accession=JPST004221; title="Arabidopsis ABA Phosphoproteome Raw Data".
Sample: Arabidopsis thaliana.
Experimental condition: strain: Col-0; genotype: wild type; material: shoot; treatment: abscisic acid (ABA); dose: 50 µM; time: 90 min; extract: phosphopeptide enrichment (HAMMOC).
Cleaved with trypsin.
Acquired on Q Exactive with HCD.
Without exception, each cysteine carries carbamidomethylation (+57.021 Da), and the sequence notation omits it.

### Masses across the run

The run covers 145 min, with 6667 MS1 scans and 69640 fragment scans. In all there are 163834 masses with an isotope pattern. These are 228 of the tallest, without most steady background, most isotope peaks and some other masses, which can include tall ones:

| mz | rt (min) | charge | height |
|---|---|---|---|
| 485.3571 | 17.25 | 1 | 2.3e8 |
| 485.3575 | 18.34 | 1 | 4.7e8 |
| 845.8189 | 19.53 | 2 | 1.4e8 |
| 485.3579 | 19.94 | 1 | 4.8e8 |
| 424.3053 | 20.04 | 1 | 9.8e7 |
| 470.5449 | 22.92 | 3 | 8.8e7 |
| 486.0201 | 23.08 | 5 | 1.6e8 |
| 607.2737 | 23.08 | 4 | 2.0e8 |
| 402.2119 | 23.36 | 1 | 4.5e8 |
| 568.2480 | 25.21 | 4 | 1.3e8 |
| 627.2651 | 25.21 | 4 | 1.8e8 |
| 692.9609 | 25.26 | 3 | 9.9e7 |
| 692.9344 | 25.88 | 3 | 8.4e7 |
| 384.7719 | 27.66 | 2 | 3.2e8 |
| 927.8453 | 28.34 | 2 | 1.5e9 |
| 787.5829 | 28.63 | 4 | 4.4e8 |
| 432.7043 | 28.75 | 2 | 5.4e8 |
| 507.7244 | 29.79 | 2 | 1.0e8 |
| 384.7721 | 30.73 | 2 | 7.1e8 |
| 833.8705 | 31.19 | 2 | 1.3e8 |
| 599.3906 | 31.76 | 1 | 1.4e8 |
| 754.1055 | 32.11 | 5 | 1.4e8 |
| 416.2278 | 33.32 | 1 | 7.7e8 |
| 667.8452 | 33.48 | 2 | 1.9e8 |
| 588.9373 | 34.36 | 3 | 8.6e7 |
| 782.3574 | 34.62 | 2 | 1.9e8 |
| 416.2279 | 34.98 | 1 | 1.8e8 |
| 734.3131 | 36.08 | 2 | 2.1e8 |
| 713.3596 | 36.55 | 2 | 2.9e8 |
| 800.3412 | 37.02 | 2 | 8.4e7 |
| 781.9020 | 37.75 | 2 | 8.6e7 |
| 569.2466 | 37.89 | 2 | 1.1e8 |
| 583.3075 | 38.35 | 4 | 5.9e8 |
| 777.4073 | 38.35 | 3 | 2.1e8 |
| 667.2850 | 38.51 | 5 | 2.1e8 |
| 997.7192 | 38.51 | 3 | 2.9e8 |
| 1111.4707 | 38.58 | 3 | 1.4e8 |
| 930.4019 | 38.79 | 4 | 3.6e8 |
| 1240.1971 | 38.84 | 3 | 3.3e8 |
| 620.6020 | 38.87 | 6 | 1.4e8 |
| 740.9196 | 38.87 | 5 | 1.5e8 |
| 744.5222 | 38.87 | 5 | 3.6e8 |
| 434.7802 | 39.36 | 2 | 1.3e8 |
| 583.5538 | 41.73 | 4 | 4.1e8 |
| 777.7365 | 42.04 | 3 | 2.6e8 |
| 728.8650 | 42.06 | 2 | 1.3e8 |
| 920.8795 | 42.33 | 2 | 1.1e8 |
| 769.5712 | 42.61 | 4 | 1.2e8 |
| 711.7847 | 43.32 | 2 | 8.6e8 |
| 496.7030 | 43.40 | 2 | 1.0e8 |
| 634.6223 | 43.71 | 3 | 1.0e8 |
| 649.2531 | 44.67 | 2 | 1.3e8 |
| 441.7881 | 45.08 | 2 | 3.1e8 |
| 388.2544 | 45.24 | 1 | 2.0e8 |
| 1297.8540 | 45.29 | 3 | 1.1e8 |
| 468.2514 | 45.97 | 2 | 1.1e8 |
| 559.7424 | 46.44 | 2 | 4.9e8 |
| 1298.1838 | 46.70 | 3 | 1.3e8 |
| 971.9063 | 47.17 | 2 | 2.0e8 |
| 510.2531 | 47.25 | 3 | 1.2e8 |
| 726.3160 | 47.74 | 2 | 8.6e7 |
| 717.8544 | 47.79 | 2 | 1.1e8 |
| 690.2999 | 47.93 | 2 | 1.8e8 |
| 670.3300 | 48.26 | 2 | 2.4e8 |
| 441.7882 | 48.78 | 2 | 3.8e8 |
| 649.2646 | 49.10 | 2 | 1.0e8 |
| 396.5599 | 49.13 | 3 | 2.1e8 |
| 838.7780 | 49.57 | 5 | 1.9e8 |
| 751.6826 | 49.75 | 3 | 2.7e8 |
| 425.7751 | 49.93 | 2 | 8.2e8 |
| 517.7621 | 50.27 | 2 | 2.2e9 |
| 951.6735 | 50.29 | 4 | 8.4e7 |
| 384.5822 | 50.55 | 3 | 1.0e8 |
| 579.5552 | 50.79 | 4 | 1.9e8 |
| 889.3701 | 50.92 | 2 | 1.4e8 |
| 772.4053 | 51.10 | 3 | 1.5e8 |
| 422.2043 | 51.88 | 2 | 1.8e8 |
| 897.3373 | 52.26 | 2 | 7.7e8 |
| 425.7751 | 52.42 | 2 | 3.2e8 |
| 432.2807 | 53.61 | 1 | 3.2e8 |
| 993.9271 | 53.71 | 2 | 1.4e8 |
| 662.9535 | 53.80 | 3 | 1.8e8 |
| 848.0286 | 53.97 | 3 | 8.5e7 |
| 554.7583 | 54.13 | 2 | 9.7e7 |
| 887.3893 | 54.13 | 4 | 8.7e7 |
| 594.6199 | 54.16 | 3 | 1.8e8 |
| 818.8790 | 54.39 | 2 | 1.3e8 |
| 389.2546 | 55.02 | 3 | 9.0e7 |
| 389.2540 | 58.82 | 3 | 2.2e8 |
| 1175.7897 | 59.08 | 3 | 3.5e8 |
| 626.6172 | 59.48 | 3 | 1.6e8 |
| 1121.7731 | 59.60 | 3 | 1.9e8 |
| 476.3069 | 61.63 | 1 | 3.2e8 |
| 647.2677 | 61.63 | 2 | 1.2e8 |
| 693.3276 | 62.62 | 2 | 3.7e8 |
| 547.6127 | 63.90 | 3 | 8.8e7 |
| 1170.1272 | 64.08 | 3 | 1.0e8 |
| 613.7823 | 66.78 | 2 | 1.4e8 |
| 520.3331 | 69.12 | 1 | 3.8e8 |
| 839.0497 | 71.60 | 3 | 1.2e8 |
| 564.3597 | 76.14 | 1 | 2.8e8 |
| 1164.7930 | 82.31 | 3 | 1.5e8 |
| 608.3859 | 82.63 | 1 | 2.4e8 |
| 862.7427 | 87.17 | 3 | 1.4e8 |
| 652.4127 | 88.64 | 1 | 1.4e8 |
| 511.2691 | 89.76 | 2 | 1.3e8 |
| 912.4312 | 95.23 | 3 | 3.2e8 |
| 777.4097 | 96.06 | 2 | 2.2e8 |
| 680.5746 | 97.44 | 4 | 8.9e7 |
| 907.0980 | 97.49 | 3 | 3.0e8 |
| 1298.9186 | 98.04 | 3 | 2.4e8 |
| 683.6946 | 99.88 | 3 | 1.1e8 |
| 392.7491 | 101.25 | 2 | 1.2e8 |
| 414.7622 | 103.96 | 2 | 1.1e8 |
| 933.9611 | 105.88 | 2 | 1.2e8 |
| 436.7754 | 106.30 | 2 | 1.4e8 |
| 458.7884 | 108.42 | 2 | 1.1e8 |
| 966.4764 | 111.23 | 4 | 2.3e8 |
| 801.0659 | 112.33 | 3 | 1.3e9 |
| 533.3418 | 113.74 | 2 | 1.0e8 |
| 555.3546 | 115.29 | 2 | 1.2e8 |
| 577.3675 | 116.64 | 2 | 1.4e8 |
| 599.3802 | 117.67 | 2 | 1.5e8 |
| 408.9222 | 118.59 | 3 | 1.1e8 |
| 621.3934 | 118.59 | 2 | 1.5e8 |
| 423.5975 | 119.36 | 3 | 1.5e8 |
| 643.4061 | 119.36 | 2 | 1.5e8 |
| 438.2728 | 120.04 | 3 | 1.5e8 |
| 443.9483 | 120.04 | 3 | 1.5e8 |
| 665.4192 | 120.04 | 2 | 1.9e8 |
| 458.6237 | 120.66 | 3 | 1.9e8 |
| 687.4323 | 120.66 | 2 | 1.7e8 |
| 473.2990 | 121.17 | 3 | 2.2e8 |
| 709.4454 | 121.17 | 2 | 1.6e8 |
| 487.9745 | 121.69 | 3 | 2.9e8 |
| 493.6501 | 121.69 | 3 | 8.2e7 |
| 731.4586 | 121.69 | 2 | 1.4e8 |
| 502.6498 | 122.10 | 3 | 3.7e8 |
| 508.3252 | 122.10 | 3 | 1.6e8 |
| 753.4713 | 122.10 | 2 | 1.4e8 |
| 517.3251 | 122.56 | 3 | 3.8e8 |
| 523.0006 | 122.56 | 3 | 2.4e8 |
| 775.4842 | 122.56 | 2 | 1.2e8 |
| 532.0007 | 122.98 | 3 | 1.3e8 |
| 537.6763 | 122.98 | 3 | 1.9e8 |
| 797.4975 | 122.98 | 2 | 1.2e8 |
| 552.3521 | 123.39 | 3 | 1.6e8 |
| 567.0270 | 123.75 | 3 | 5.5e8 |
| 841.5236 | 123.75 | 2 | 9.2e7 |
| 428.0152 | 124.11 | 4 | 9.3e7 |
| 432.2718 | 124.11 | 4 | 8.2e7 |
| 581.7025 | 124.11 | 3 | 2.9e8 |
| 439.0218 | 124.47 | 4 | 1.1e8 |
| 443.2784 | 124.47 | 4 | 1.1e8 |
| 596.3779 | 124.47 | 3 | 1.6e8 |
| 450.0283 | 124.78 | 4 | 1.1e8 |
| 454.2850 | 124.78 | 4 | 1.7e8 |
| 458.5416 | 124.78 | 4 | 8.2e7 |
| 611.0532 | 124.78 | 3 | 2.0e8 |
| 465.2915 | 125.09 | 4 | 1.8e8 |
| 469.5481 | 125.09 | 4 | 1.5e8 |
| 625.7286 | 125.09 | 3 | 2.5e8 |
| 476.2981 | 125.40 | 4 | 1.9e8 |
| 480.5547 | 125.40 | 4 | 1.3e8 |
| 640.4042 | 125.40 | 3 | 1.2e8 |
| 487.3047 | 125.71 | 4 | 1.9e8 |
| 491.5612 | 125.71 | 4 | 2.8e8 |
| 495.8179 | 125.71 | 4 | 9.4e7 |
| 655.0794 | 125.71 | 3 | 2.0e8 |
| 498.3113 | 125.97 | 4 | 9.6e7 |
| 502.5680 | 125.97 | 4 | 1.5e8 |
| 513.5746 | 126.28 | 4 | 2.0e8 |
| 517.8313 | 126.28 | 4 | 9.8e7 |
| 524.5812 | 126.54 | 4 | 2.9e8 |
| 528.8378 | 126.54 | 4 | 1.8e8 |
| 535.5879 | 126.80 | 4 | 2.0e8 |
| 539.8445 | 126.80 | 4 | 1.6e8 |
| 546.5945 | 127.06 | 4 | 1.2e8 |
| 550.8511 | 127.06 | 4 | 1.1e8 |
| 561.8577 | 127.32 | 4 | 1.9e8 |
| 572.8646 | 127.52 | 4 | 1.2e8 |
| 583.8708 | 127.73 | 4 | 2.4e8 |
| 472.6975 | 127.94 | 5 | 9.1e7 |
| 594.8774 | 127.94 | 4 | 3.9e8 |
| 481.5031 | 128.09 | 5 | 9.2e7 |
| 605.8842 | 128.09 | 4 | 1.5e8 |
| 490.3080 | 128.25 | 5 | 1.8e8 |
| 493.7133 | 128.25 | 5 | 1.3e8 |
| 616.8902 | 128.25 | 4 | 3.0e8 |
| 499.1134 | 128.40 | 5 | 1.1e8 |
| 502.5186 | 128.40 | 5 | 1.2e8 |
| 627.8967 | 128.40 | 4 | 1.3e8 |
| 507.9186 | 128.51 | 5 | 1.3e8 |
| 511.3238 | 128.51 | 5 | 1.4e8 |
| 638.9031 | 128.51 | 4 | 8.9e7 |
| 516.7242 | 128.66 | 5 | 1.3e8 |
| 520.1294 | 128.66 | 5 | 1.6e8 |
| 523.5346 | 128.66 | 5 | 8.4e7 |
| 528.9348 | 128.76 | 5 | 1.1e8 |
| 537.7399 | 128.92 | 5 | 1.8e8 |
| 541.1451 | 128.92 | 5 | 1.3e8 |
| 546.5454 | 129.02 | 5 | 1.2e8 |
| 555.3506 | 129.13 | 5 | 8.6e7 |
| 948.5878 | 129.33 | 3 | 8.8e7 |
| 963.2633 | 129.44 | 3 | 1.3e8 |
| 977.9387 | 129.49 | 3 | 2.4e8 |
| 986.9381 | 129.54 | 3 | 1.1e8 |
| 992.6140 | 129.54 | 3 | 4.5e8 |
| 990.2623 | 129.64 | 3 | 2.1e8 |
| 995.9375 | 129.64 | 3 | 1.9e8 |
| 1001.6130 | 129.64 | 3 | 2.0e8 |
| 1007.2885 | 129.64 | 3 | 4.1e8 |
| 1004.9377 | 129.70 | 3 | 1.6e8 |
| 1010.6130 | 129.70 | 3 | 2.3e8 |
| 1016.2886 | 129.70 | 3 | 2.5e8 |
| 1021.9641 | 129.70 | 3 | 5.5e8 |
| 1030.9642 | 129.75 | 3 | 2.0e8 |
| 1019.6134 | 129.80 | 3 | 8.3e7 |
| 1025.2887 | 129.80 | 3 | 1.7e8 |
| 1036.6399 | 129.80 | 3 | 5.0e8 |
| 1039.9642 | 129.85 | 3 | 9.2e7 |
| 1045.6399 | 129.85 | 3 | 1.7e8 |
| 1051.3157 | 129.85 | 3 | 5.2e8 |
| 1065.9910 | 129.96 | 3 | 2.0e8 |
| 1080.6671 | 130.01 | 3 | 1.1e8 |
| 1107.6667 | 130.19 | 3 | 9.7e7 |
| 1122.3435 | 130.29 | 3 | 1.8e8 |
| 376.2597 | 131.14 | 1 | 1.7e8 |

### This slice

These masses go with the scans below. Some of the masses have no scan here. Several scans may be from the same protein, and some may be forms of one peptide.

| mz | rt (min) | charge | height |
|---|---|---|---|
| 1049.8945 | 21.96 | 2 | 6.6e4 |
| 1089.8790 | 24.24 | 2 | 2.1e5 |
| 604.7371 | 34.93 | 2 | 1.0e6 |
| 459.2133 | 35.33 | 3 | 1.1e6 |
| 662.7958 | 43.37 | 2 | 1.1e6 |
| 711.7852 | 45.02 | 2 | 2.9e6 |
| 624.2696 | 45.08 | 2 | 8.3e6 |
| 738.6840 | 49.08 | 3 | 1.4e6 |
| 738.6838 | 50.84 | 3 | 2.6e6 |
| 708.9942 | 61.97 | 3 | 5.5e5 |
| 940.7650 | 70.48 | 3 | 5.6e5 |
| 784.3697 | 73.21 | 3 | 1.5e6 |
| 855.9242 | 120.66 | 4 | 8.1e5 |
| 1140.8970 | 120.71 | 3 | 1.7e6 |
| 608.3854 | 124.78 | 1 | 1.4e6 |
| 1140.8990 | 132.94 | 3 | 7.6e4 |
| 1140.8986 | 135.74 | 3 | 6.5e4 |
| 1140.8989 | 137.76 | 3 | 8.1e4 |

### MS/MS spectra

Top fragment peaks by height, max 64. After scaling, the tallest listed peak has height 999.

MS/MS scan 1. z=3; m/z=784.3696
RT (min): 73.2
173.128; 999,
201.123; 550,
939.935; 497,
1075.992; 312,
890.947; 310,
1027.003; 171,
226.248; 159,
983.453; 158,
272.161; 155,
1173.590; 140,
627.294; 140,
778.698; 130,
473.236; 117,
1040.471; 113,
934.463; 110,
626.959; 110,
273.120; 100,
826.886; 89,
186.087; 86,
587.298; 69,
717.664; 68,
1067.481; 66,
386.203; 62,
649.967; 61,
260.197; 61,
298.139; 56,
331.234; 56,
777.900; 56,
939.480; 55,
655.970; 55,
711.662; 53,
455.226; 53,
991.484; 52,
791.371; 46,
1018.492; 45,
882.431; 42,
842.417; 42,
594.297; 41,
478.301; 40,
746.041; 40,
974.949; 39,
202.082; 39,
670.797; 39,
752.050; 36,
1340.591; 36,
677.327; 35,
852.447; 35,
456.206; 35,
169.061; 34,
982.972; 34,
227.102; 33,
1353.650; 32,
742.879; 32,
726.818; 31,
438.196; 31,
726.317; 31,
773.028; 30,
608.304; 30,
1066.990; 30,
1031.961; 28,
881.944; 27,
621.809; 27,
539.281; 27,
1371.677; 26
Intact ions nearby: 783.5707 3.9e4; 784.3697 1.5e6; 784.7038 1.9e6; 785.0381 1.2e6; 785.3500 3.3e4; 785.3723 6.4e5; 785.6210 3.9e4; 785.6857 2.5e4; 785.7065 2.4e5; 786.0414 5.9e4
Annotated peaks: y2 +LK at 260.20, y3 +A at 331.23, y4 +F at 478.30, y8 at 852.45, y9 +S at 939.48, y11 +PH at 1173.59, y11^2 at 587.30, y12 +S(ph) at 1340.59, y12^2 at 670.80, y14^2 +LQ at 791.37, y15^2 +A at 826.89, y17^2 +PE at 939.94, y18^2 +S at 983.45, y19^2 +N at 1040.47, y20^2 +A at 1075.99, y20^3 at 717.66, b2 +TV at 201.12, b3 +A at 272.16, b4 +N at 386.20, b5 +S at 473.24, y12-H3PO4^2 at 621.81, y13-NH3^2 at 726.32, y15-H3PO4^2 at 777.90, y16-H3PO4^2 at 842.42, y17-H3PO4^2 at 890.95, y18-H3PO4^2 at 934.46, y19-H3PO4^2 at 991.48, y19-NH3^2 at 1031.96, y20-H3PO4^2 at 1027.00, y20-H2O^2 at 1066.99, y20-NH3^2 at 1067.48, b5-H2O at 455.23, b5-NH3 at 456.21, a2 at 173.13, precursor-NH3^3 at 778.70, internal-AN at 186.09, internal-NS at 202.08, internal-PE at 227.10, internal-ANS at 273.12, internal-PEA at 298.14, internal-PEALQ at 539.28, y13-NH3^2+i at 726.82
Interpretation: TVANSPEALQS(ph)PHSSESAFALK
Probability correct: 99%
Source protein: DUF3700 domain-containing protein (At5g43830, A0A178U6D3)

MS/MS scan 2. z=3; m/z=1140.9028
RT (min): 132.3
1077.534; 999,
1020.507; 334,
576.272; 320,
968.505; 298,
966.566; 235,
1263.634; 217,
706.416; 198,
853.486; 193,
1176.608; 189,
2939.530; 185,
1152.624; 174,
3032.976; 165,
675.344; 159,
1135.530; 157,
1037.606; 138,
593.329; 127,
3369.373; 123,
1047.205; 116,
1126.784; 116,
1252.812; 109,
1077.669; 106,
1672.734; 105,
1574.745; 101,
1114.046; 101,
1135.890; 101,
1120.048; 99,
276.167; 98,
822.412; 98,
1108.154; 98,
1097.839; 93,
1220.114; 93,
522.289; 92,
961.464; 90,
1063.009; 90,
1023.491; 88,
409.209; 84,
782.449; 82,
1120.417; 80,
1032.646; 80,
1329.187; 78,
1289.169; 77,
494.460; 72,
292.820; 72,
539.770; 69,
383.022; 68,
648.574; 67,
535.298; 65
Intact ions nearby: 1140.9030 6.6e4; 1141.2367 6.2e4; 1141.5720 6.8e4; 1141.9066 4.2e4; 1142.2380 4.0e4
Annotated peaks: y2 +TR at 276.17, y5 +GNE at 576.27, y6 +V at 675.34, y7 +F at 822.41, y9 +PT at 1020.51, y10 +G at 1077.53, y11 +V at 1176.61, y12 +S at 1263.63, y16 at 1672.73, b6 at 593.33, b7 +L at 706.42, b8 +F at 853.49, b9 +I at 966.57, b10 +A at 1037.61, b11 +D at 1152.62, y16-H3PO4 at 1574.75, internal-PPDV at 409.21, internal-PPDVL at 522.29
Interpretation: ALPPDVLFIADPEGSLLGT(ph)GNSVGPTFVGNETR
Probability correct: 85%
Source protein: Anthranilate phosphoribosyltransferase (At1g70570, F4I5H7)

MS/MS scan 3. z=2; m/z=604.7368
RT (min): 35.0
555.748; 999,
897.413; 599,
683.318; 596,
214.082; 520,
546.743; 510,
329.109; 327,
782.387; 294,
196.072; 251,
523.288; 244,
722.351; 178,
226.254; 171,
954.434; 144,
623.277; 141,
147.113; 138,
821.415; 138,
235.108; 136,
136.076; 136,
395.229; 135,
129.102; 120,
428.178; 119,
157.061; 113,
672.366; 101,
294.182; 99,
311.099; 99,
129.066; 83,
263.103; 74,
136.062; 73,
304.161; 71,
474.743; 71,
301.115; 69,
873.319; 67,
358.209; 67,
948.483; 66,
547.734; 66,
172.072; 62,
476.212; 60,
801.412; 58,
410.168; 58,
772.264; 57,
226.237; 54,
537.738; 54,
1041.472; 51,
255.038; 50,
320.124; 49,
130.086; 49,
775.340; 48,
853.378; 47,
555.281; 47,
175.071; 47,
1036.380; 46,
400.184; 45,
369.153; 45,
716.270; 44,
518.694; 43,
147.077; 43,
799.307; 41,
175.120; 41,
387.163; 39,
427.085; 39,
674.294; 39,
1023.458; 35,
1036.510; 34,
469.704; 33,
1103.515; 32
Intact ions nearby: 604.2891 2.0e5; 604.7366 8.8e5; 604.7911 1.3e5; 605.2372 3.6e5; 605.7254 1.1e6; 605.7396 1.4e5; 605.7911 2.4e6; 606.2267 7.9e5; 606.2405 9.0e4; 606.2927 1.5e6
Annotated peaks: y1 +K at 147.11, y2 +F at 294.18, y3 +T at 395.23, y5 +GA at 523.29, y6 +C at 683.32, y7 +V at 782.39, y8 +D at 897.41, y9 +G at 954.43, y10 +S at 1041.47, b2 +S(ph)S at 255.04, b4 +GD at 427.09, y1-H2O at 129.10, y1-NH3 at 130.09, y10-H2O at 1023.46, b2-H3PO4 at 157.06, b3-H3PO4 at 214.08, b4-H3PO4 at 329.11, b5-H3PO4 at 428.18, b8-H3PO4 at 716.27, precursor-H3PO4^2 at 555.75, internal-GA at 129.07
Interpretation: S(ph)SGDVCGATFK
Probability correct: 85%
Other candidates: SS(ph)GDVCGATFK 10%
These differ only in where the modification sits.
Source protein: DUF3700 domain-containing protein (At5g43830, A0A178U6D3)

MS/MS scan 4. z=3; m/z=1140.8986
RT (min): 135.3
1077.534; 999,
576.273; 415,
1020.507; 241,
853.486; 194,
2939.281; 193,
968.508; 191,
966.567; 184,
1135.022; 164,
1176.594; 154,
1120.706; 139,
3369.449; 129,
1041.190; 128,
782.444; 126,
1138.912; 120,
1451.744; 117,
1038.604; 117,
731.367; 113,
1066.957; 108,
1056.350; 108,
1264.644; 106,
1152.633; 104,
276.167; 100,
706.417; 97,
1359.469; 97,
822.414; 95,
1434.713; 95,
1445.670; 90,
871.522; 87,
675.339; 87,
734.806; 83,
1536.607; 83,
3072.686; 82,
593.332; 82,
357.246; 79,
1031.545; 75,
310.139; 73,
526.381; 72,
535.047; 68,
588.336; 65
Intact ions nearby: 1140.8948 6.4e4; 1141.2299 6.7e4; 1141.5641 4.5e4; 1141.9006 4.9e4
Annotated peaks: y2 +TR at 276.17, y5 +GNE at 576.27, y6 +V at 675.34, y7 +F at 822.41, y9 +PT at 1020.51, y10 +G at 1077.53, y11 +V at 1176.59, y14 +GNS at 1434.71, y22^2 at 1135.02, b6 at 593.33, b7 +L at 706.42, b8 +F at 853.49, b9 +I at 966.57, b11 +AD at 1152.63, internal-PPD at 310.14
Interpretation: ALPPDVLFIADPEGS(ph)LLGTGNSVGPTFVGNETR
Probability correct: 45%
Other candidates: ALPPDVLFIADPEGSLLGT(ph)GNSVGPTFVGNETR 30%; ALPPDVLFIADPEGSLLGTGNS(ph)VGPTFVGNETR 10%
These differ only in where the modification sits.
Source protein: Anthranilate phosphoribosyltransferase (At1g70570, F4I5H7)

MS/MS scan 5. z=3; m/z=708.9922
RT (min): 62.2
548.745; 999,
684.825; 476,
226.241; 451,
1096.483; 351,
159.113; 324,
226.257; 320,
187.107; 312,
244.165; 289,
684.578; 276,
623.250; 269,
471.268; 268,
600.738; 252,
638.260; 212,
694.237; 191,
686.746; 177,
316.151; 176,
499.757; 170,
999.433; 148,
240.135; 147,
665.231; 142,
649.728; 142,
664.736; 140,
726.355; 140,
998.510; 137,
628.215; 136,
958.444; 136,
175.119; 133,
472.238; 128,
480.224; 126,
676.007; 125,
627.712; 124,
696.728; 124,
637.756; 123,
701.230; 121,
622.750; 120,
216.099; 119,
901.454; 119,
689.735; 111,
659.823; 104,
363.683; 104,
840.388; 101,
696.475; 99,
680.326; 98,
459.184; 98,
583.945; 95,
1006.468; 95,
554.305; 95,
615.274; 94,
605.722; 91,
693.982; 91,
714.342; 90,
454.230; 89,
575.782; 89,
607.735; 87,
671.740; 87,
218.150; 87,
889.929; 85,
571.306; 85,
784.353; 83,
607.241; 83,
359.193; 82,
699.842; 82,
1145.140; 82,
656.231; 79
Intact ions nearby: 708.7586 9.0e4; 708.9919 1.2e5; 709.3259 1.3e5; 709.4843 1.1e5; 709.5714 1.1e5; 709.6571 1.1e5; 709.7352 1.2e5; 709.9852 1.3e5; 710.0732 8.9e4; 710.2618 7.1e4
Annotated peaks: y1 +R at 175.12, y4 +PQA at 471.27, y8 at 999.43, y9 +P at 1096.48, y9^2 at 548.75, b2 +SV at 187.11, b3 +E at 316.15, b5 +VG at 472.24, b6 +V at 571.31, y5-H3PO4 at 554.31, y6-H3PO4^2 at 359.19, y8-H3PO4 at 901.45, y9-H3PO4 at 998.51, y9-H3PO4^2 at 499.76, b5-H2O at 454.23, a2 at 159.11, internal-TNQD at 459.18
Interpretation: SVEVGVTNQDPPSYT(ph)PQAR
Probability correct: 98%
Source protein: Calcium-dependent protein kinase 9 (CPK9, Q38868)

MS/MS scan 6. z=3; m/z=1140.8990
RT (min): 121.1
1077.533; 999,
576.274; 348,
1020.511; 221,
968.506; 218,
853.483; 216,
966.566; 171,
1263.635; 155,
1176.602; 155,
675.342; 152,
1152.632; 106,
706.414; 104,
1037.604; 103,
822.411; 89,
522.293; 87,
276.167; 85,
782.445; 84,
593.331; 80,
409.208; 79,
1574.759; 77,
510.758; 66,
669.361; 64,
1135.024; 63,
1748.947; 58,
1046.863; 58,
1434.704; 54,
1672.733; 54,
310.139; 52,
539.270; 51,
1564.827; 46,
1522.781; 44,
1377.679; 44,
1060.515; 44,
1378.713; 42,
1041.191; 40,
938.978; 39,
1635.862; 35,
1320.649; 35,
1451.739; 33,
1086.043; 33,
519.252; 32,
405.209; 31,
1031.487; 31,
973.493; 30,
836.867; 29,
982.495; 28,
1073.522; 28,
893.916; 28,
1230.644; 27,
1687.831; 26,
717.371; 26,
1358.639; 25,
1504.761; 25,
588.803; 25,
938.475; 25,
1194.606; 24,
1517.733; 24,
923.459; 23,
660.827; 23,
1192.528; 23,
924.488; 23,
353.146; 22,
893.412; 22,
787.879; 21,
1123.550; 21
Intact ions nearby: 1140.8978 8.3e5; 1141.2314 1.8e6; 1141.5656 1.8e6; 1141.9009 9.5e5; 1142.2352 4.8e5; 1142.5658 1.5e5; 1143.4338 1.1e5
Same precursor as scan 2, but 11 min earlier. Recurring here: that scan's y5, y6, y7, y9, y10, y11, y12 and y16.
Annotated peaks: y2 +TR at 276.17, y3 +E at 405.21, y4 +N at 519.25, y5 +G at 576.27, y6 +V at 675.34, y7 +F at 822.41, y8 +T at 923.46, y9 +P at 1020.51, y9^2 at 510.76, y10 +G at 1077.53, y10^2 at 539.27, y11 +V at 1176.60, y11^2 at 588.80, y12 +S at 1263.64, y13 +N at 1377.68, y14 +G at 1434.70, y16 +GT(ph) at 1672.73, y16^2 at 836.87, y17^2 +L at 893.41, y22^2 at 1135.02, b6 at 593.33, b7 +L at 706.41, b8 +F at 853.48, b9 +I at 966.57, b10 +A at 1037.60, b11 +D at 1152.63, b15 at 1522.78, b16 +L at 1635.86, b17 +L at 1748.95, y10-NH3 at 1060.52, y15-H3PO4 at 1517.73, y16-H3PO4 at 1574.76, y16-H3PO4^2 at 787.88, y17-H3PO4 at 1687.83, y22-H3PO4^2 at 1086.04, b15-H2O at 1504.76, internal-PPD at 310.14, internal-PPDV at 409.21, internal-PPDVL at 522.29, internal-PPDVLF at 669.36, y17^2+i at 893.92
Interpretation: ALPPDVLFIADPEGSLLGT(ph)GNSVGPTFVGNETR
Probability correct: 99%
Source protein: Anthranilate phosphoribosyltransferase (At1g70570, F4I5H7)

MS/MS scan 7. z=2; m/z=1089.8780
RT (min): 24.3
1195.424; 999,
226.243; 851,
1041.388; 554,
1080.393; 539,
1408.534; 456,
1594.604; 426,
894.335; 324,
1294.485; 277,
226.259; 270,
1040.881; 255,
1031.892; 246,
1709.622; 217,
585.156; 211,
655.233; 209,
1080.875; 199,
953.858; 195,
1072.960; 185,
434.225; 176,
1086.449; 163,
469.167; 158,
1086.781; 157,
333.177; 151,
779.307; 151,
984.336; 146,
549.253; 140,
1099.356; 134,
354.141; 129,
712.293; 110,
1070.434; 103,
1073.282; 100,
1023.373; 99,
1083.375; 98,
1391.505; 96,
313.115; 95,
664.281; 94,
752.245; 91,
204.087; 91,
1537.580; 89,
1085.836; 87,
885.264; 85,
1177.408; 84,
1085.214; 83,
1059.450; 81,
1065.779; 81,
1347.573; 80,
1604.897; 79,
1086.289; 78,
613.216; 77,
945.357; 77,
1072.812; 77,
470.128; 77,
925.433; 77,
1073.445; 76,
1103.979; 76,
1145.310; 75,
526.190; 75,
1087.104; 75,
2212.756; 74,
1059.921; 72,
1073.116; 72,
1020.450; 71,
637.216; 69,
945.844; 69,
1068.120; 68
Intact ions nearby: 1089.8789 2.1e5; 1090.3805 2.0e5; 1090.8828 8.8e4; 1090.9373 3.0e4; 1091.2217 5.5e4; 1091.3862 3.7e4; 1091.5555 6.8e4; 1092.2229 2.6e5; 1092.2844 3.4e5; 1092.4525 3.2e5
Annotated peaks: y3 +GEK at 333.18, y4 +T at 434.23, y5 +D at 549.25, y6 +D at 664.28, y7 +D at 779.31, y8 +D at 894.34, y9 +E at 1023.37, y10 +G at 1080.39, y11 +D at 1195.42, y12 +V at 1294.49, y13 +N at 1408.53, y14 +E at 1537.58, y15 +G at 1594.60, y16 +D at 1709.62, b5 at 470.13, b6 +D at 585.16, b9 +GEN at 885.26, b10 +V at 984.34, b11 +D at 1099.36, y11-H2O at 1177.41, y13-NH3 at 1391.51, y19-H3PO4^2 at 953.86, precursor-H3PO4^2 at 1040.88, precursor-H2O^2 at 1080.88, precursor-H3PO4^2+i at 1041.39
Interpretation: SSS(ph)GADGENVDGEDDDDTGEK
Probability correct: 85%
Other candidates: SS(ph)SGADGENVDGEDDDDTGEK 5%
These differ only in where the modification sits.
Source protein: ABC transporter F family member 4 (ABCF4, Q9M1H3)

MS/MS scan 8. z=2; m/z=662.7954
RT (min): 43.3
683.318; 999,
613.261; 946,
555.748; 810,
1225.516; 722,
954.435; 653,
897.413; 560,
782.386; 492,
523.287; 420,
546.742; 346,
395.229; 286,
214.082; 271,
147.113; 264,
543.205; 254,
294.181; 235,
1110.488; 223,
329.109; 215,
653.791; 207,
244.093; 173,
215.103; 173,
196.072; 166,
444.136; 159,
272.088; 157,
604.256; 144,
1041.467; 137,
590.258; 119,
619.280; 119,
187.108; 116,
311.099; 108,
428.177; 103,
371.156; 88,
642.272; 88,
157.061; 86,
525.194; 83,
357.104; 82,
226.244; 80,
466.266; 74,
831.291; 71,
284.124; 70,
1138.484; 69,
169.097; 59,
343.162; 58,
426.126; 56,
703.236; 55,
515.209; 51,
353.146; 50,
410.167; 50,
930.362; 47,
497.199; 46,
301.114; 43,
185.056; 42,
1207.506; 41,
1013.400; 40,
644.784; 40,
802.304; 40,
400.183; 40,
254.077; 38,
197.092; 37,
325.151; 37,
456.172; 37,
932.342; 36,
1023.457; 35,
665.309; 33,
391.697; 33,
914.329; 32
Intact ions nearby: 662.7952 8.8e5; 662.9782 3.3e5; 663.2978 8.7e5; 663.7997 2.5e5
Relative to scan 3, the neutral mass is about 116.12 Da heavier. The peaks in common include scan 3's y2, y3, y5, y6, y7, y8, y9 and y10. Moved by the same mass: scan 3's b2 to 371.16 (b4 here), b4 to 543.21 (b6 here).
Annotated peaks: y1 +K at 147.11, y2 +F at 294.18, y3 +T at 395.23, y4 +A at 466.27, y5 +G at 523.29, y6 +C at 683.32, y7 +V at 782.39, y7^2 at 391.70, y8 +D at 897.41, y9 +G at 954.44, y10 +S at 1041.47, y11 +S(-h2o) at 1110.49, y11^2 at 555.75, y12 +D at 1225.52, y12^2 at 613.26, b2 +VD at 215.10, b3 +S(-h2o) at 284.12, b4 +S at 371.16, b5 +G at 428.18, b6 +D at 543.21, b7 +V at 642.27, b8 +C at 802.30, b10 +GA at 930.36, y6-H2O at 665.31, y10-H2O at 1023.46, y11-H2O^2 at 546.74, y12-H2O at 1207.51, y12-H2O^2 at 604.26, b2-H2O at 197.09, b4-H2O at 353.15, b5-H2O at 410.17, b6-H2O at 525.19, b11-H2O at 1013.40, a2 at 187.11, a4 at 343.16, a5 at 400.18, a6 at 515.21, precursor-H2O^2 at 653.79, internal-S(-h2o)S at 157.06, internal-DS(-h2o) at 185.06, internal-S(-h2o)SG-H2O at 196.07, internal-S(-h2o)SG at 214.08, internal-DS(-h2o)S-H2O at 254.08, internal-DS(-h2o)S at 272.09, internal-DS(-h2o)SG at 329.11
Interpretation: VDS(-h2o)SGDVCGATFK
Probability correct: 90%
Source protein: DUF3700 domain-containing protein (At5g43830, A0A178U6D3)

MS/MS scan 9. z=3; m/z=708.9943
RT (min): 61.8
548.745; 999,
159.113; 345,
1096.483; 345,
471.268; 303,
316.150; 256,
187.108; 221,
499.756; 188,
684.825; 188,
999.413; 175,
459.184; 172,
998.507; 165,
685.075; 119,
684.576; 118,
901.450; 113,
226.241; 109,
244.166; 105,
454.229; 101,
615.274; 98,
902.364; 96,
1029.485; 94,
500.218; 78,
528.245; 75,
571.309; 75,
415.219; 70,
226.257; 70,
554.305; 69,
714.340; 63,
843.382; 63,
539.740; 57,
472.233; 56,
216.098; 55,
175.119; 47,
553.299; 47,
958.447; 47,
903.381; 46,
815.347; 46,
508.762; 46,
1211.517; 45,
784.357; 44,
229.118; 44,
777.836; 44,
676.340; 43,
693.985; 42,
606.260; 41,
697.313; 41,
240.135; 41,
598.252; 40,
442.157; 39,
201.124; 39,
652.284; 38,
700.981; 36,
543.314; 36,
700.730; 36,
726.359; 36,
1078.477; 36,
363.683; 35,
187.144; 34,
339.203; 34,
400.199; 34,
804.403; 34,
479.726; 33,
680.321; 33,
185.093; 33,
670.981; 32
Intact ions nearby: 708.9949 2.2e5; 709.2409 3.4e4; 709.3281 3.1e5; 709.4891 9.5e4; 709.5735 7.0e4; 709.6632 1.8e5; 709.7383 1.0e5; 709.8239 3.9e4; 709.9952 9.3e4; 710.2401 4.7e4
Same precursor as scan 5 and at about the same time. Recurring here: that scan's b2, b3, b5, b6, y1, y4, y9 and y9^2.
Annotated peaks: y1 +R at 175.12, y4 +PQA at 471.27, y5 +T(ph) at 652.28, y6 +Y at 815.35, y8^2 +PS at 500.22, y9 +P at 1096.48, y9^2 at 548.75, y10 +D at 1211.52, y10^2 at 606.26, y13^2 +TNQ at 777.84, b2 +SV at 187.11, b3 +E at 316.15, b4 +V at 415.22, b5 +G at 472.23, b6 +V at 571.31, b10 at 1029.49, y5-H3PO4 at 554.31, y7-H3PO4 at 804.40, y8-H3PO4 at 901.45, y9-H3PO4 at 998.51, y9-H2O at 1078.48, y9-H3PO4^2 at 499.76, y9-H2O^2 at 539.74, b5-H2O at 454.23, b6-H2O at 553.30, a2 at 159.11, a6 at 543.31, precursor-H3PO4^3 at 676.34, internal-PS at 185.09, internal-VT at 201.12, internal-TN at 216.10, internal-VE at 229.12, internal-TNQD at 459.18
Interpretation: SVEVGVTNQDPPSYT(ph)PQAR
Probability correct: 99%
Source protein: Calcium-dependent protein kinase 9 (CPK9, Q38868)

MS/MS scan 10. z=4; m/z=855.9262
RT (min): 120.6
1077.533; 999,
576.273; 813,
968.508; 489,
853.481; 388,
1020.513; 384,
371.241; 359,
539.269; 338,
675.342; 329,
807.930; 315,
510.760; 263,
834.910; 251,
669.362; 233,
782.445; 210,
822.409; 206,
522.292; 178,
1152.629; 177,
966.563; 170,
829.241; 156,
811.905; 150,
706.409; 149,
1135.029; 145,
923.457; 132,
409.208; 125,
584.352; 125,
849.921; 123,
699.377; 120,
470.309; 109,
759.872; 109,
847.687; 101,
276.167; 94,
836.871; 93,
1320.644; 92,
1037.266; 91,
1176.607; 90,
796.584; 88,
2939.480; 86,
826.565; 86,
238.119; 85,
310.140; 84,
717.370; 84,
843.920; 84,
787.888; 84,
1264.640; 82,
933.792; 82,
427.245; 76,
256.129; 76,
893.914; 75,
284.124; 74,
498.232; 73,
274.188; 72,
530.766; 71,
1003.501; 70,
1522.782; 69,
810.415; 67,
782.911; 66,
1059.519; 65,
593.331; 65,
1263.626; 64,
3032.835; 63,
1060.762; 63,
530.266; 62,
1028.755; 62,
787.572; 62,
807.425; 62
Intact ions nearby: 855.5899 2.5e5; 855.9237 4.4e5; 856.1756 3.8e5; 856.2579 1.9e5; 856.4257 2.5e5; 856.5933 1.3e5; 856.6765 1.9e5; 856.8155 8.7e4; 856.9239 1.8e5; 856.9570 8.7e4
The same neutral mass as scan 6, at another charge. Shared peaks include scan 6's y9, y9^2, y10, y10^2, y11, y12, y16^2 and y22^2.
Annotated peaks: y2 +TR at 276.17, y5 +GNE at 576.27, y6 +V at 675.34, y7 +F at 822.41, y8 +T at 923.46, y9 +P at 1020.51, y9^2 at 510.76, y10 +G at 1077.53, y10^2 at 539.27, y11 +V at 1176.61, y12 +S at 1263.63, y16^2 at 836.87, y22^2 at 1135.03, b6 at 593.33, b7 +L at 706.41, b8 +F at 853.48, b9 +I at 966.56, b11 +AD at 1152.63, b15 at 1522.78, y10-H2O at 1059.52, y10-H2O^2 at 530.27, y16-H3PO4^2 at 787.89, internal-GPT-H2O at 238.12, internal-GPT at 256.13, internal-ADP at 284.12, internal-PPD at 310.14, internal-PPDV at 409.21, internal-PPDVL at 522.29, internal-PPDVLF at 669.36, y10-H2O^2+i at 530.77
Interpretation: ALPPDVLFIADPEGSLLGT(ph)GNSVGPTFVGNETR
Probability correct: 85%
Other candidates: ALPPDVLFIADPEGSLLGTGNS(ph)VGPTFVGNETR 10%
These differ only in where the modification sits.
Source protein: Anthranilate phosphoribosyltransferase (At1g70570, F4I5H7)

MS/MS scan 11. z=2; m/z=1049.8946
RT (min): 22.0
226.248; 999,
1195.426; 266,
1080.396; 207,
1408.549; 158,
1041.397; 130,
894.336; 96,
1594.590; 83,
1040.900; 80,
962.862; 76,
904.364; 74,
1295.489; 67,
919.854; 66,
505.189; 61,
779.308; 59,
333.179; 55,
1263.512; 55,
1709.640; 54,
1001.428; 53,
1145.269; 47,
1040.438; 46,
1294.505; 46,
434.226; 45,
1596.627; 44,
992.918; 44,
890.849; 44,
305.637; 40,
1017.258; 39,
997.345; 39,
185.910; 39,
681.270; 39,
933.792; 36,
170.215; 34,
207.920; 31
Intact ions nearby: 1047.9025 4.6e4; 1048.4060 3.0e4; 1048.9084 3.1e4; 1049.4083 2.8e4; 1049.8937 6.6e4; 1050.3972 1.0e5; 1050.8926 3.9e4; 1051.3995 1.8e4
Against scan 7, this peptide measures about 79.97 Da lighter. Shared peaks include scan 7's y7, y8, y10, y11, y12, y13, y15 and y16. Moved by the same mass: that scan's b6 to 505.19, b10 to 904.36.
Annotated peaks: y3 +GEK at 333.18, y4 +T at 434.23, y7 +DDD at 779.31, y8 +D at 894.34, y10 +GE at 1080.40, y11 +D at 1195.43, y12 +V at 1294.51, y13 +N at 1408.55, y15 +GE at 1594.59, y16 +D at 1709.64, y17^2 +A at 890.85, y19^2 +SG at 962.86, b6 at 505.19, b10 at 904.36, precursor-H2O^2 at 1040.90, precursor-NH3^2 at 1041.40
Interpretation: SSSGADGENVDGEDDDDTGEK
Probability correct: 99%
Source protein: ABC transporter F family member 4 (ABCF4, Q9M1H3)

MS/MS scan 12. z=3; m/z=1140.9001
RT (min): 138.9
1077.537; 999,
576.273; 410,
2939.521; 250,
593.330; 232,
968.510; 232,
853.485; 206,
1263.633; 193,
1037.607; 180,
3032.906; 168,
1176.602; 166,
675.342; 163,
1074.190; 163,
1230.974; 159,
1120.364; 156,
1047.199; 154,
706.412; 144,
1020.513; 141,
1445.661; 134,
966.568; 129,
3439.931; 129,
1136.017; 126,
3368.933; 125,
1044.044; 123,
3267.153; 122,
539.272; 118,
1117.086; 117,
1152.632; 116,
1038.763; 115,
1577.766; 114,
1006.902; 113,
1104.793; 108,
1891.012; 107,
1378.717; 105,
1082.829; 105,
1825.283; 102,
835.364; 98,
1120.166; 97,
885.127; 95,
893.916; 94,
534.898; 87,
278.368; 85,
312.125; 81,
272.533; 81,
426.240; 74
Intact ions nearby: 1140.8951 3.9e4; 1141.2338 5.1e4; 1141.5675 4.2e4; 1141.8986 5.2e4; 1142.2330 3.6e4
The same neutral mass as scan 10, in a different charge state, but 18 min later. The peaks in common include scan 10's b11, y5, y6, y9, y10, y10^2, y11 and y12.
Annotated peaks: y5 at 576.27, y6 +V at 675.34, y9 +PTF at 1020.51, y10 +G at 1077.54, y10^2 at 539.27, y11 +V at 1176.60, y12 +S at 1263.63, b6 at 593.33, b7 +L at 706.41, b8 +F at 853.49, b9 +I at 966.57, b10 +A at 1037.61, b11 +D at 1152.63, b13 +PE at 1378.72
Interpretation: ALPPDVLFIADPEGSLLGT(ph)GNSVGPTFVGNETR
Probability correct: 60%
Other candidates: ALPPDVLFIADPEGS(ph)LLGTGNSVGPTFVGNETR 30%
These differ only in where the modification sits.
Source protein: Anthranilate phosphoribosyltransferase (At1g70570, F4I5H7)

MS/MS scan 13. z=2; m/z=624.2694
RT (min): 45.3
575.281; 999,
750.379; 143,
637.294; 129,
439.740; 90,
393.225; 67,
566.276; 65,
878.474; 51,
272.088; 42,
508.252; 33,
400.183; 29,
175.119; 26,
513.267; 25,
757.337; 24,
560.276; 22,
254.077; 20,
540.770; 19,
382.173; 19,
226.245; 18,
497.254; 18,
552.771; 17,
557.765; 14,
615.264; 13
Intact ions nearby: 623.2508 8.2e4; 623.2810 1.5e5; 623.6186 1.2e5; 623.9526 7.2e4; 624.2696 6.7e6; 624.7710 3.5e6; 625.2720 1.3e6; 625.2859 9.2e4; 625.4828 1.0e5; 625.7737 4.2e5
Annotated peaks: y1 +R at 175.12, y3 +AF at 393.23, y4 +D at 508.25, y5 +E at 637.29, y6 +I at 750.38, y7 +K at 878.47, y7^2 at 439.74, y8^2 +D at 497.25, y9^2 +S at 540.77, b3-H3PO4 at 272.09, b4-H3PO4 at 400.18, b5-H3PO4 at 513.27, b7-H3PO4 at 757.34, precursor-H3PO4^2 at 575.28, precursor-H2O^2 at 615.26
Interpretation: S(ph)SDKIEDAFR
Probability correct: 95%
Other candidates: SS(ph)DKIEDAFR 5%
These differ only in where the modification sits.
Source protein: Zinc finger CCCH domain-containing protein 3 (At1g04990, Q94AD9)

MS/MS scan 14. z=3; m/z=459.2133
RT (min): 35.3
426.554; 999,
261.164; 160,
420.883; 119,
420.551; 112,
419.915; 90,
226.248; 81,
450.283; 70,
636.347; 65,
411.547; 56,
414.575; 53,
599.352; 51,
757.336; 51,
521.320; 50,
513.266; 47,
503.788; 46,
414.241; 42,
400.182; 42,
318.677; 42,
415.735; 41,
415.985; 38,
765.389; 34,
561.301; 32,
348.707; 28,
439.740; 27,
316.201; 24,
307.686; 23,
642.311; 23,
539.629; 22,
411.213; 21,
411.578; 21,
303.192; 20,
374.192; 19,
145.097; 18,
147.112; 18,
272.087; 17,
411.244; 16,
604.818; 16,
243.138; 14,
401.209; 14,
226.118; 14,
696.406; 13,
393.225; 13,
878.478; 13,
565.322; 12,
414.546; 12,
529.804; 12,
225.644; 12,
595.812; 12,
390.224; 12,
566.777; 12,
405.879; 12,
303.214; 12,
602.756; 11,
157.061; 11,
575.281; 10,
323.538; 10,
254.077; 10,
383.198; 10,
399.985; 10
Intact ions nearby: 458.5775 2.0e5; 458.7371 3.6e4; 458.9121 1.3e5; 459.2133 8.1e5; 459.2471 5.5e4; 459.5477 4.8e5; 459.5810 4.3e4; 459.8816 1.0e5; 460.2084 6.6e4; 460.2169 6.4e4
Against scan 13, the neutral mass is about 128.09 Da heavier. Moved by the same mass: scan 13's y1 to 303.21 (y2 here), y3 to 521.32 (y4 here), y4 to 636.35 (y5 here), y5 to 765.39 (y6 here), y6 to 878.48 (y7 here).
Annotated peaks: y1 +K at 147.11, y2 +R at 303.21, y3 +F at 450.28, y3^2 at 225.64, y4 +A at 521.32, y4^2 at 261.16, y5 +D at 636.35, y5^2 at 318.68, y6 +E at 765.39, y6^2 at 383.20, y7 +I at 878.48, y7^2 at 439.74, y8^2 +K at 503.79, y9^2 +D at 561.30, y10^2 +S at 604.82, y6-H2O^2 at 374.19, y10-H2O^2 at 595.81, b2-H3PO4 at 157.06, b3-H3PO4 at 272.09, b4-H3PO4 at 400.18, b5-H3PO4 at 513.27, b6-H3PO4 at 642.31, b7-H3PO4 at 757.34, precursor-H3PO4^3 at 426.55
Interpretation: S(ph)SDKIEDAFRK
Probability correct: 55%
Other candidates: SS(ph)DKIEDAFRK 45%
These differ only in where the modification sits.
Source protein: Zinc finger CCCH domain-containing protein 3 (At1g04990, Q94AD9)

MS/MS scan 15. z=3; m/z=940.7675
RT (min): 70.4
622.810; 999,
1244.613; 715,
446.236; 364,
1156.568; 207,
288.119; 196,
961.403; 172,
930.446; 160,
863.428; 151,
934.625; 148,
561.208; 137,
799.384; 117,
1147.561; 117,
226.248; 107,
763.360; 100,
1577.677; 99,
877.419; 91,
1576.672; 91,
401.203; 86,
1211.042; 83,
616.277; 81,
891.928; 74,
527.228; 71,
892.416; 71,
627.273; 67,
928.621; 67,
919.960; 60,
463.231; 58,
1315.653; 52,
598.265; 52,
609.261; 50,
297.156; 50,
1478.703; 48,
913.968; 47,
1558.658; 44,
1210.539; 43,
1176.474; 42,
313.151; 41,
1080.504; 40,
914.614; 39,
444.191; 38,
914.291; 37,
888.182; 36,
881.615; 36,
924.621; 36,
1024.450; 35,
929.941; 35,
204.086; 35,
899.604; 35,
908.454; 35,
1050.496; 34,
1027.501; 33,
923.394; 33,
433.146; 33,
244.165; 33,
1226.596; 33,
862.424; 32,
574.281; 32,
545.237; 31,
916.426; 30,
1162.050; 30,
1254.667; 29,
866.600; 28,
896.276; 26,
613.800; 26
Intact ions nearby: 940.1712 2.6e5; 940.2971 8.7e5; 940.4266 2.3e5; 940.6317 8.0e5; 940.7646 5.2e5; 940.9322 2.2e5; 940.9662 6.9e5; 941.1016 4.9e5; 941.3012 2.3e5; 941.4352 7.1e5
Annotated peaks: y4 at 446.24, y7 +TTD at 763.36, y8 +V at 862.42, y11 +PST at 1147.56, y11^2 at 574.28, y12 +P at 1244.61, y12^2 at 622.81, y13 +A at 1315.65, y18^2 at 930.45, y23^2 at 1210.54, b3 +SAE at 288.12, b4 +L at 401.20, b9 at 961.40, b15 at 1576.67, y12-H2O at 1226.60, y12-H2O^2 at 613.80, b9-H3PO4 at 863.43, b15-H3PO4 at 1478.70, b15-H2O at 1558.66, internal-PAQ at 297.16, internal-PS(ph)PA at 433.15, internal-PAQM(ox) at 444.19, internal-PAQM(ox)T at 545.24, internal-PS(ph)PAQ at 561.21, internal-PAQM(ox)TA at 616.28, y23^2+i at 1211.04, b15+i at 1577.68
Interpretation: SAELPS(ph)PAQPAQM(ox)TAPPSTVTTDPSSR
Probability correct: 90%
Source protein: Uncharacterized protein (AN1_LOCUS207, A0A654E6E0)

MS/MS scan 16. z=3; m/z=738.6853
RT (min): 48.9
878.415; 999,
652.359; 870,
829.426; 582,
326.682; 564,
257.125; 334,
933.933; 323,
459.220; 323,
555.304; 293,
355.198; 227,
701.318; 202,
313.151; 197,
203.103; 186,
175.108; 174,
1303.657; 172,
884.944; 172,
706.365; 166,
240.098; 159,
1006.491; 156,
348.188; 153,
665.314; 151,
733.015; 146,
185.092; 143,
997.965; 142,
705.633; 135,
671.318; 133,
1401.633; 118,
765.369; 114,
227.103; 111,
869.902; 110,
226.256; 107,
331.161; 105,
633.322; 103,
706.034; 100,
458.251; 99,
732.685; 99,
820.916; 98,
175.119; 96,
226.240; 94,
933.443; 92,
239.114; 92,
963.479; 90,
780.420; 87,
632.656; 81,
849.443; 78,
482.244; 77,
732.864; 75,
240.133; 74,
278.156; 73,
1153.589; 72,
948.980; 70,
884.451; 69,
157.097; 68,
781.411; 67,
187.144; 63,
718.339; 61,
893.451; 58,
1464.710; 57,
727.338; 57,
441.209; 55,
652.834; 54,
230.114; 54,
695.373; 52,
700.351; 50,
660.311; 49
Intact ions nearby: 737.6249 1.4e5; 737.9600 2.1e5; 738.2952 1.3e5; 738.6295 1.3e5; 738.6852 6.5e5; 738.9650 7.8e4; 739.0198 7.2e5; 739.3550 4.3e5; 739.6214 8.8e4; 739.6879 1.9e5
Annotated peaks: y1 +R at 175.12, y3 +PW at 458.25, y4 +P at 555.30, y4^2 at 278.16, y5 +P at 652.36, y5^2 at 326.68, y6 +Q at 780.42, y12 at 1401.63, y12^2 at 701.32, y13^2 +K at 765.37, y15^2 +PE at 878.42, y17^3 +QQ at 671.32, b2 +TT at 203.10, b3 +Q at 331.16, b4 +Q at 459.22, b11 at 1153.59, y7-H3PO4 at 849.44, y8-H3PO4 at 963.48, y8-H3PO4^2 at 482.24, y12-H3PO4 at 1303.66, y15-H3PO4^2 at 829.43, y16-H2O^2 at 933.44, y16-NH3^2 at 933.93, y17-NH3^2 at 997.97, b2-H2O at 185.09, b3-H2O at 313.15, b4-H2O at 441.21, b14-H3PO4 at 1464.71, b14-H3PO4^2 at 732.86, b16-H2O^2 at 869.90, a2 at 175.11, precursor-H2O^3 at 732.69, precursor-NH3^3 at 733.02, internal-PE at 227.10, internal-TQ at 230.11, internal-QQ at 257.13, internal-PEK at 355.20
Interpretation: TTQQPEKPGSVNS(ph)QPPPWR
Probability correct: 99%
Source protein: Calcium-dependent protein kinase 9 (CPK9, Q38868)

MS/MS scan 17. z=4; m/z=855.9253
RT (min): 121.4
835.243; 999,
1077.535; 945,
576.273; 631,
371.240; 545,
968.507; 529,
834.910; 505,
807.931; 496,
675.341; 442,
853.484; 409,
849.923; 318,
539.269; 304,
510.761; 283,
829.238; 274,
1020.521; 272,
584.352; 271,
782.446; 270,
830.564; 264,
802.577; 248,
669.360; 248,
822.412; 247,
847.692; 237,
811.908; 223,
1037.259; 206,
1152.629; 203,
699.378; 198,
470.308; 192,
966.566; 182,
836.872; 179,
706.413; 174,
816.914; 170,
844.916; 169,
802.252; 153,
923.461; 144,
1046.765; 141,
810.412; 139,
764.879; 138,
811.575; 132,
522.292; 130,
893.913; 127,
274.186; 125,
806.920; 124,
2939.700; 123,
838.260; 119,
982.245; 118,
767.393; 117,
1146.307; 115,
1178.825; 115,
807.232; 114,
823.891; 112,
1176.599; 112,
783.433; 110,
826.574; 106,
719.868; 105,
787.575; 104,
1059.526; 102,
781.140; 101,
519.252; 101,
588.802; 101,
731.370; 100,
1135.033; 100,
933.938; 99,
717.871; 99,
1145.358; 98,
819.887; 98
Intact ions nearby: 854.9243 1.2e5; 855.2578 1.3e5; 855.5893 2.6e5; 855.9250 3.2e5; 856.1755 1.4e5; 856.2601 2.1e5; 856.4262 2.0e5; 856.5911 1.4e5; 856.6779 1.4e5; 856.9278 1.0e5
Annotated peaks: y4 at 519.25, y5 +G at 576.27, y6 +V at 675.34, y7 +F at 822.41, y8 +T at 923.46, y9 +P at 1020.52, y9^2 at 510.76, y10 +G at 1077.54, y10^2 at 539.27, y11 +V at 1176.60, y11^2 at 588.80, y16^2 at 836.87, y22^2 at 1135.03, b7 at 706.41, b8 +F at 853.48, b9 +I at 966.57, b11 +AD at 1152.63, y10-H2O at 1059.53, internal-PPDVL at 522.29, internal-PPDVLF at 669.36
Interpretation: ALPPDVLFIADPEGSLLGT(ph)GNSVGPTFVGNETR
Probability correct: 40%
Other candidates: ALPPDVLFIADPEGSLLGTGNS(ph)VGPTFVGNETR 35%; ALPPDVLFIADPEGS(ph)LLGTGNSVGPTFVGNETR 10%
These differ only in where the modification sits.
Source protein: Anthranilate phosphoribosyltransferase (At1g70570, F4I5H7)

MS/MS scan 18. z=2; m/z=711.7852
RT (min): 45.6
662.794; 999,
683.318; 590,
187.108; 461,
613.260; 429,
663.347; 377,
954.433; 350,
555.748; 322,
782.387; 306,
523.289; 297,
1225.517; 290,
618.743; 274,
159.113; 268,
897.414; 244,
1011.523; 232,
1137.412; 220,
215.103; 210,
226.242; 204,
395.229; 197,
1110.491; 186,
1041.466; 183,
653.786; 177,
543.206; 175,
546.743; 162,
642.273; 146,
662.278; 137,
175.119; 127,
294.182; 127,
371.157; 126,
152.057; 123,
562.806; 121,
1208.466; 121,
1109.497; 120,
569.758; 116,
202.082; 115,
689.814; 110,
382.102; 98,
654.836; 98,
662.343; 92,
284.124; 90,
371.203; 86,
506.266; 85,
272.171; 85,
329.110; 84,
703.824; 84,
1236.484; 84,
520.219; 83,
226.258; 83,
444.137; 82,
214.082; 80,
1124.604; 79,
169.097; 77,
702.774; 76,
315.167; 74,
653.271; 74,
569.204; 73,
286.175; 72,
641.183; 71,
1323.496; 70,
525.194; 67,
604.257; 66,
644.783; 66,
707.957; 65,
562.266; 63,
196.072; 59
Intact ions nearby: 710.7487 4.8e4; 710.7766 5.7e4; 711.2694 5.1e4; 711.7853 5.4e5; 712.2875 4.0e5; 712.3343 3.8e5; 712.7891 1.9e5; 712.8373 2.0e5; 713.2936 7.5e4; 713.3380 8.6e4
Compared with scan 3, the neutral mass is about 214.10 Da heavier. Recurring here: scan 3's y2, y3, y5, y6, y7, y8, y9 and y10. Shifted by that mass: scan 3's b4 to 641.18 (b6 here).
Annotated peaks: y2 +FK at 294.18, y3 +T at 395.23, y5 +GA at 523.29, y6 +C at 683.32, y7 +V at 782.39, y8 +D at 897.41, y9 +G at 954.43, y10 +S at 1041.47, y11 +S(ph) at 1208.47, y12 +D at 1323.50, b2 +VD at 215.10, b3 +S(ph) at 382.10, b6 +SGD at 641.18, y5-NH3 at 506.27, y11-H3PO4 at 1110.49, y11-H3PO4^2 at 555.75, y12-H3PO4 at 1225.52, y12-H3PO4^2 at 613.26, b3-H3PO4 at 284.12, b4-H3PO4 at 371.16, b6-H3PO4 at 543.21, b7-H3PO4 at 642.27, a2 at 187.11, precursor-H3PO4^2 at 662.79, precursor-H2O^2 at 702.77
Interpretation: VDS(ph)SGDVCGATFK
Probability correct: 99%
Source protein: DUF3700 domain-containing protein (At5g43830, A0A178U6D3)

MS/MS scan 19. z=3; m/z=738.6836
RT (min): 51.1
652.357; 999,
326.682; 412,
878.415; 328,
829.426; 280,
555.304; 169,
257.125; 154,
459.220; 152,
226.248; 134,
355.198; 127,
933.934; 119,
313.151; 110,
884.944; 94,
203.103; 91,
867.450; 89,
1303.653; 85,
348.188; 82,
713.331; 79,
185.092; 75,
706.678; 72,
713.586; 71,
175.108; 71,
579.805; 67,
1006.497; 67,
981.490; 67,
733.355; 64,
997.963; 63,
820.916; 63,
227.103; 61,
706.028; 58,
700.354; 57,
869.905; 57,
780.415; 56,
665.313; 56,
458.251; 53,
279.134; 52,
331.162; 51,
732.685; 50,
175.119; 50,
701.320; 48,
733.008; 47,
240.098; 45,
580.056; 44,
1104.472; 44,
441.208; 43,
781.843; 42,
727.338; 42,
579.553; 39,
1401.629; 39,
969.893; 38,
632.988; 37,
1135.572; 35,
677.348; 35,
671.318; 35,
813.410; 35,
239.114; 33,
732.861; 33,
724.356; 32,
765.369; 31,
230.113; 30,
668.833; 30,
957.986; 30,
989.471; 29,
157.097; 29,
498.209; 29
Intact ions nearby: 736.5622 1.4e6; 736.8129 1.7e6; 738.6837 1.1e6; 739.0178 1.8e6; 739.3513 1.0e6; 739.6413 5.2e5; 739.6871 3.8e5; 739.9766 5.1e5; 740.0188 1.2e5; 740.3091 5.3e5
The same precursor as scan 16, but 2 min later. A modification may sit on another residue here, which would move the fragments between the two sites. Shared peaks include scan 16's y5, y5^2, y6, y12, y12^2, y13^2, y15^2 and y17^3.
Annotated peaks: y1 +R at 175.12, y3 +PW at 458.25, y4 +P at 555.30, y5 +P at 652.36, y5^2 at 326.68, y6 +Q at 780.42, y7 +S at 867.45, y8 +N at 981.49, y12 at 1401.63, y12^2 at 701.32, y13^2 +K at 765.37, y15^2 +PE at 878.42, y17^3 +QQ at 671.32, b2 +TT at 203.10, b3 +Q at 331.16, b4 +Q at 459.22, b7 +PEK at 813.41, b14^2 at 781.84, y12-H3PO4 at 1303.65, y15-H3PO4^2 at 829.43, y16-NH3^2 at 933.93, y17-NH3^2 at 997.96, b2-H2O at 185.09, b3-H2O at 313.15, b4-H2O at 441.21, b11-H3PO4 at 1135.57, b13-H3PO4^2 at 668.83, b14-H3PO4^2 at 732.86, a2 at 175.11, precursor-H3PO4^3 at 706.03, precursor-H2O^3 at 732.69, precursor-NH3^3 at 733.01, internal-PE at 227.10, internal-TQ at 230.11, internal-QQ at 257.13, internal-PEK at 355.20
Interpretation: TTQQPEKPGS(ph)VNSQPPPWR
Probability correct: 99%
Source protein: Calcium-dependent protein kinase 9 (CPK9, Q38868)

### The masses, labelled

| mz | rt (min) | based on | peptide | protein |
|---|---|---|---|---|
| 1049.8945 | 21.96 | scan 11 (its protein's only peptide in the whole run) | SSSGADGENVDGEDDDDTGEK | ABCF4 (rests on one peptide) |
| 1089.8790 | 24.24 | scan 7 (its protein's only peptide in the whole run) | SSS(ph)GADGENVDGEDDDDTGEK (site uncertain) | ABCF4 (rests on one peptide) |
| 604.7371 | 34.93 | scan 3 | S(ph)SGDVCGATFK (site uncertain) | DUF3700 domain-containing protein (A0A178U6D3) |
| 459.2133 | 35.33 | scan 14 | S(ph)SDKIEDAFRK (site uncertain) | At1g04990 |
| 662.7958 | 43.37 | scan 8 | VDS(-h2o)SGDVCGATFK | DUF3700 domain-containing protein (A0A178U6D3) |
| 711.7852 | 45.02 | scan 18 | VDS(ph)SGDVCGATFK | DUF3700 domain-containing protein (A0A178U6D3) |
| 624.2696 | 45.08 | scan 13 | S(ph)SDKIEDAFR (site uncertain) | At1g04990 |
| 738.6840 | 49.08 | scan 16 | TTQQPEKPGSVNS(ph)QPPPWR | CPK9 |
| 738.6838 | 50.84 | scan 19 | TTQQPEKPGS(ph)VNSQPPPWR | CPK9 |
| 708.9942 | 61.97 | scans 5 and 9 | SVEVGVTNQDPPSYT(ph)PQAR | CPK9 |
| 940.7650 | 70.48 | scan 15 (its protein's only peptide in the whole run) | SAELPS(ph)PAQPAQM(ox)TAPPSTVTTDPSSR | Uncharacterized protein (A0A654E6E0) (rests on one peptide) |
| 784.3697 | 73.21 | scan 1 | TVANSPEALQS(ph)PHSSESAFALK | DUF3700 domain-containing protein (A0A178U6D3) |
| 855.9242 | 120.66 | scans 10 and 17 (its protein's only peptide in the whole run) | ALPPDVLFIADPEGSLLGT(ph)GNSVGPTFVGNETR (site uncertain) | Anthranilate phosphoribosyltransferase (F4I5H7) (rests on one peptide) |
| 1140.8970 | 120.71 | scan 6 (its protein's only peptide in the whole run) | ALPPDVLFIADPEGSLLGT(ph)GNSVGPTFVGNETR | Anthranilate phosphoribosyltransferase (F4I5H7) (rests on one peptide) |
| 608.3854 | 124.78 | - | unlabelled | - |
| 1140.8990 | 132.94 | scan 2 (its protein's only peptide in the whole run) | ALPPDVLFIADPEGSLLGT(ph)GNSVGPTFVGNETR | Anthranilate phosphoribosyltransferase (F4I5H7) (rests on one peptide) |
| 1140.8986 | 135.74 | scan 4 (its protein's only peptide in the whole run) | ALPPDVLFIADPEGS(ph)LLGTGNSVGPTFVGNETR (site uncertain) | Anthranilate phosphoribosyltransferase (F4I5H7) (rests on one peptide) |
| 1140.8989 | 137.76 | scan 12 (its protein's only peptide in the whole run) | ALPPDVLFIADPEGSLLGT(ph)GNSVGPTFVGNETR (site uncertain) | Anthranilate phosphoribosyltransferase (F4I5H7) (rests on one peptide) |

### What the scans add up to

- Scans 1, 3, 8 and 18: 3 peptides of DUF3700 domain-containing protein (At5g43830, A0A178U6D3). These scans cover residues 8-29 and 214-226 of its 251 residues.
- Scans 5, 9, 16 and 19: 2 peptides of Calcium-dependent protein kinase 9 (CPK9, Q38868). These scans cover residues 23-60 of its 541 residues.
- Scans 13 and 14: 2 peptides of Zinc finger CCCH domain-containing protein 3 (At1g04990, Q94AD9). These scans cover residues 20-30 of its 404 residues.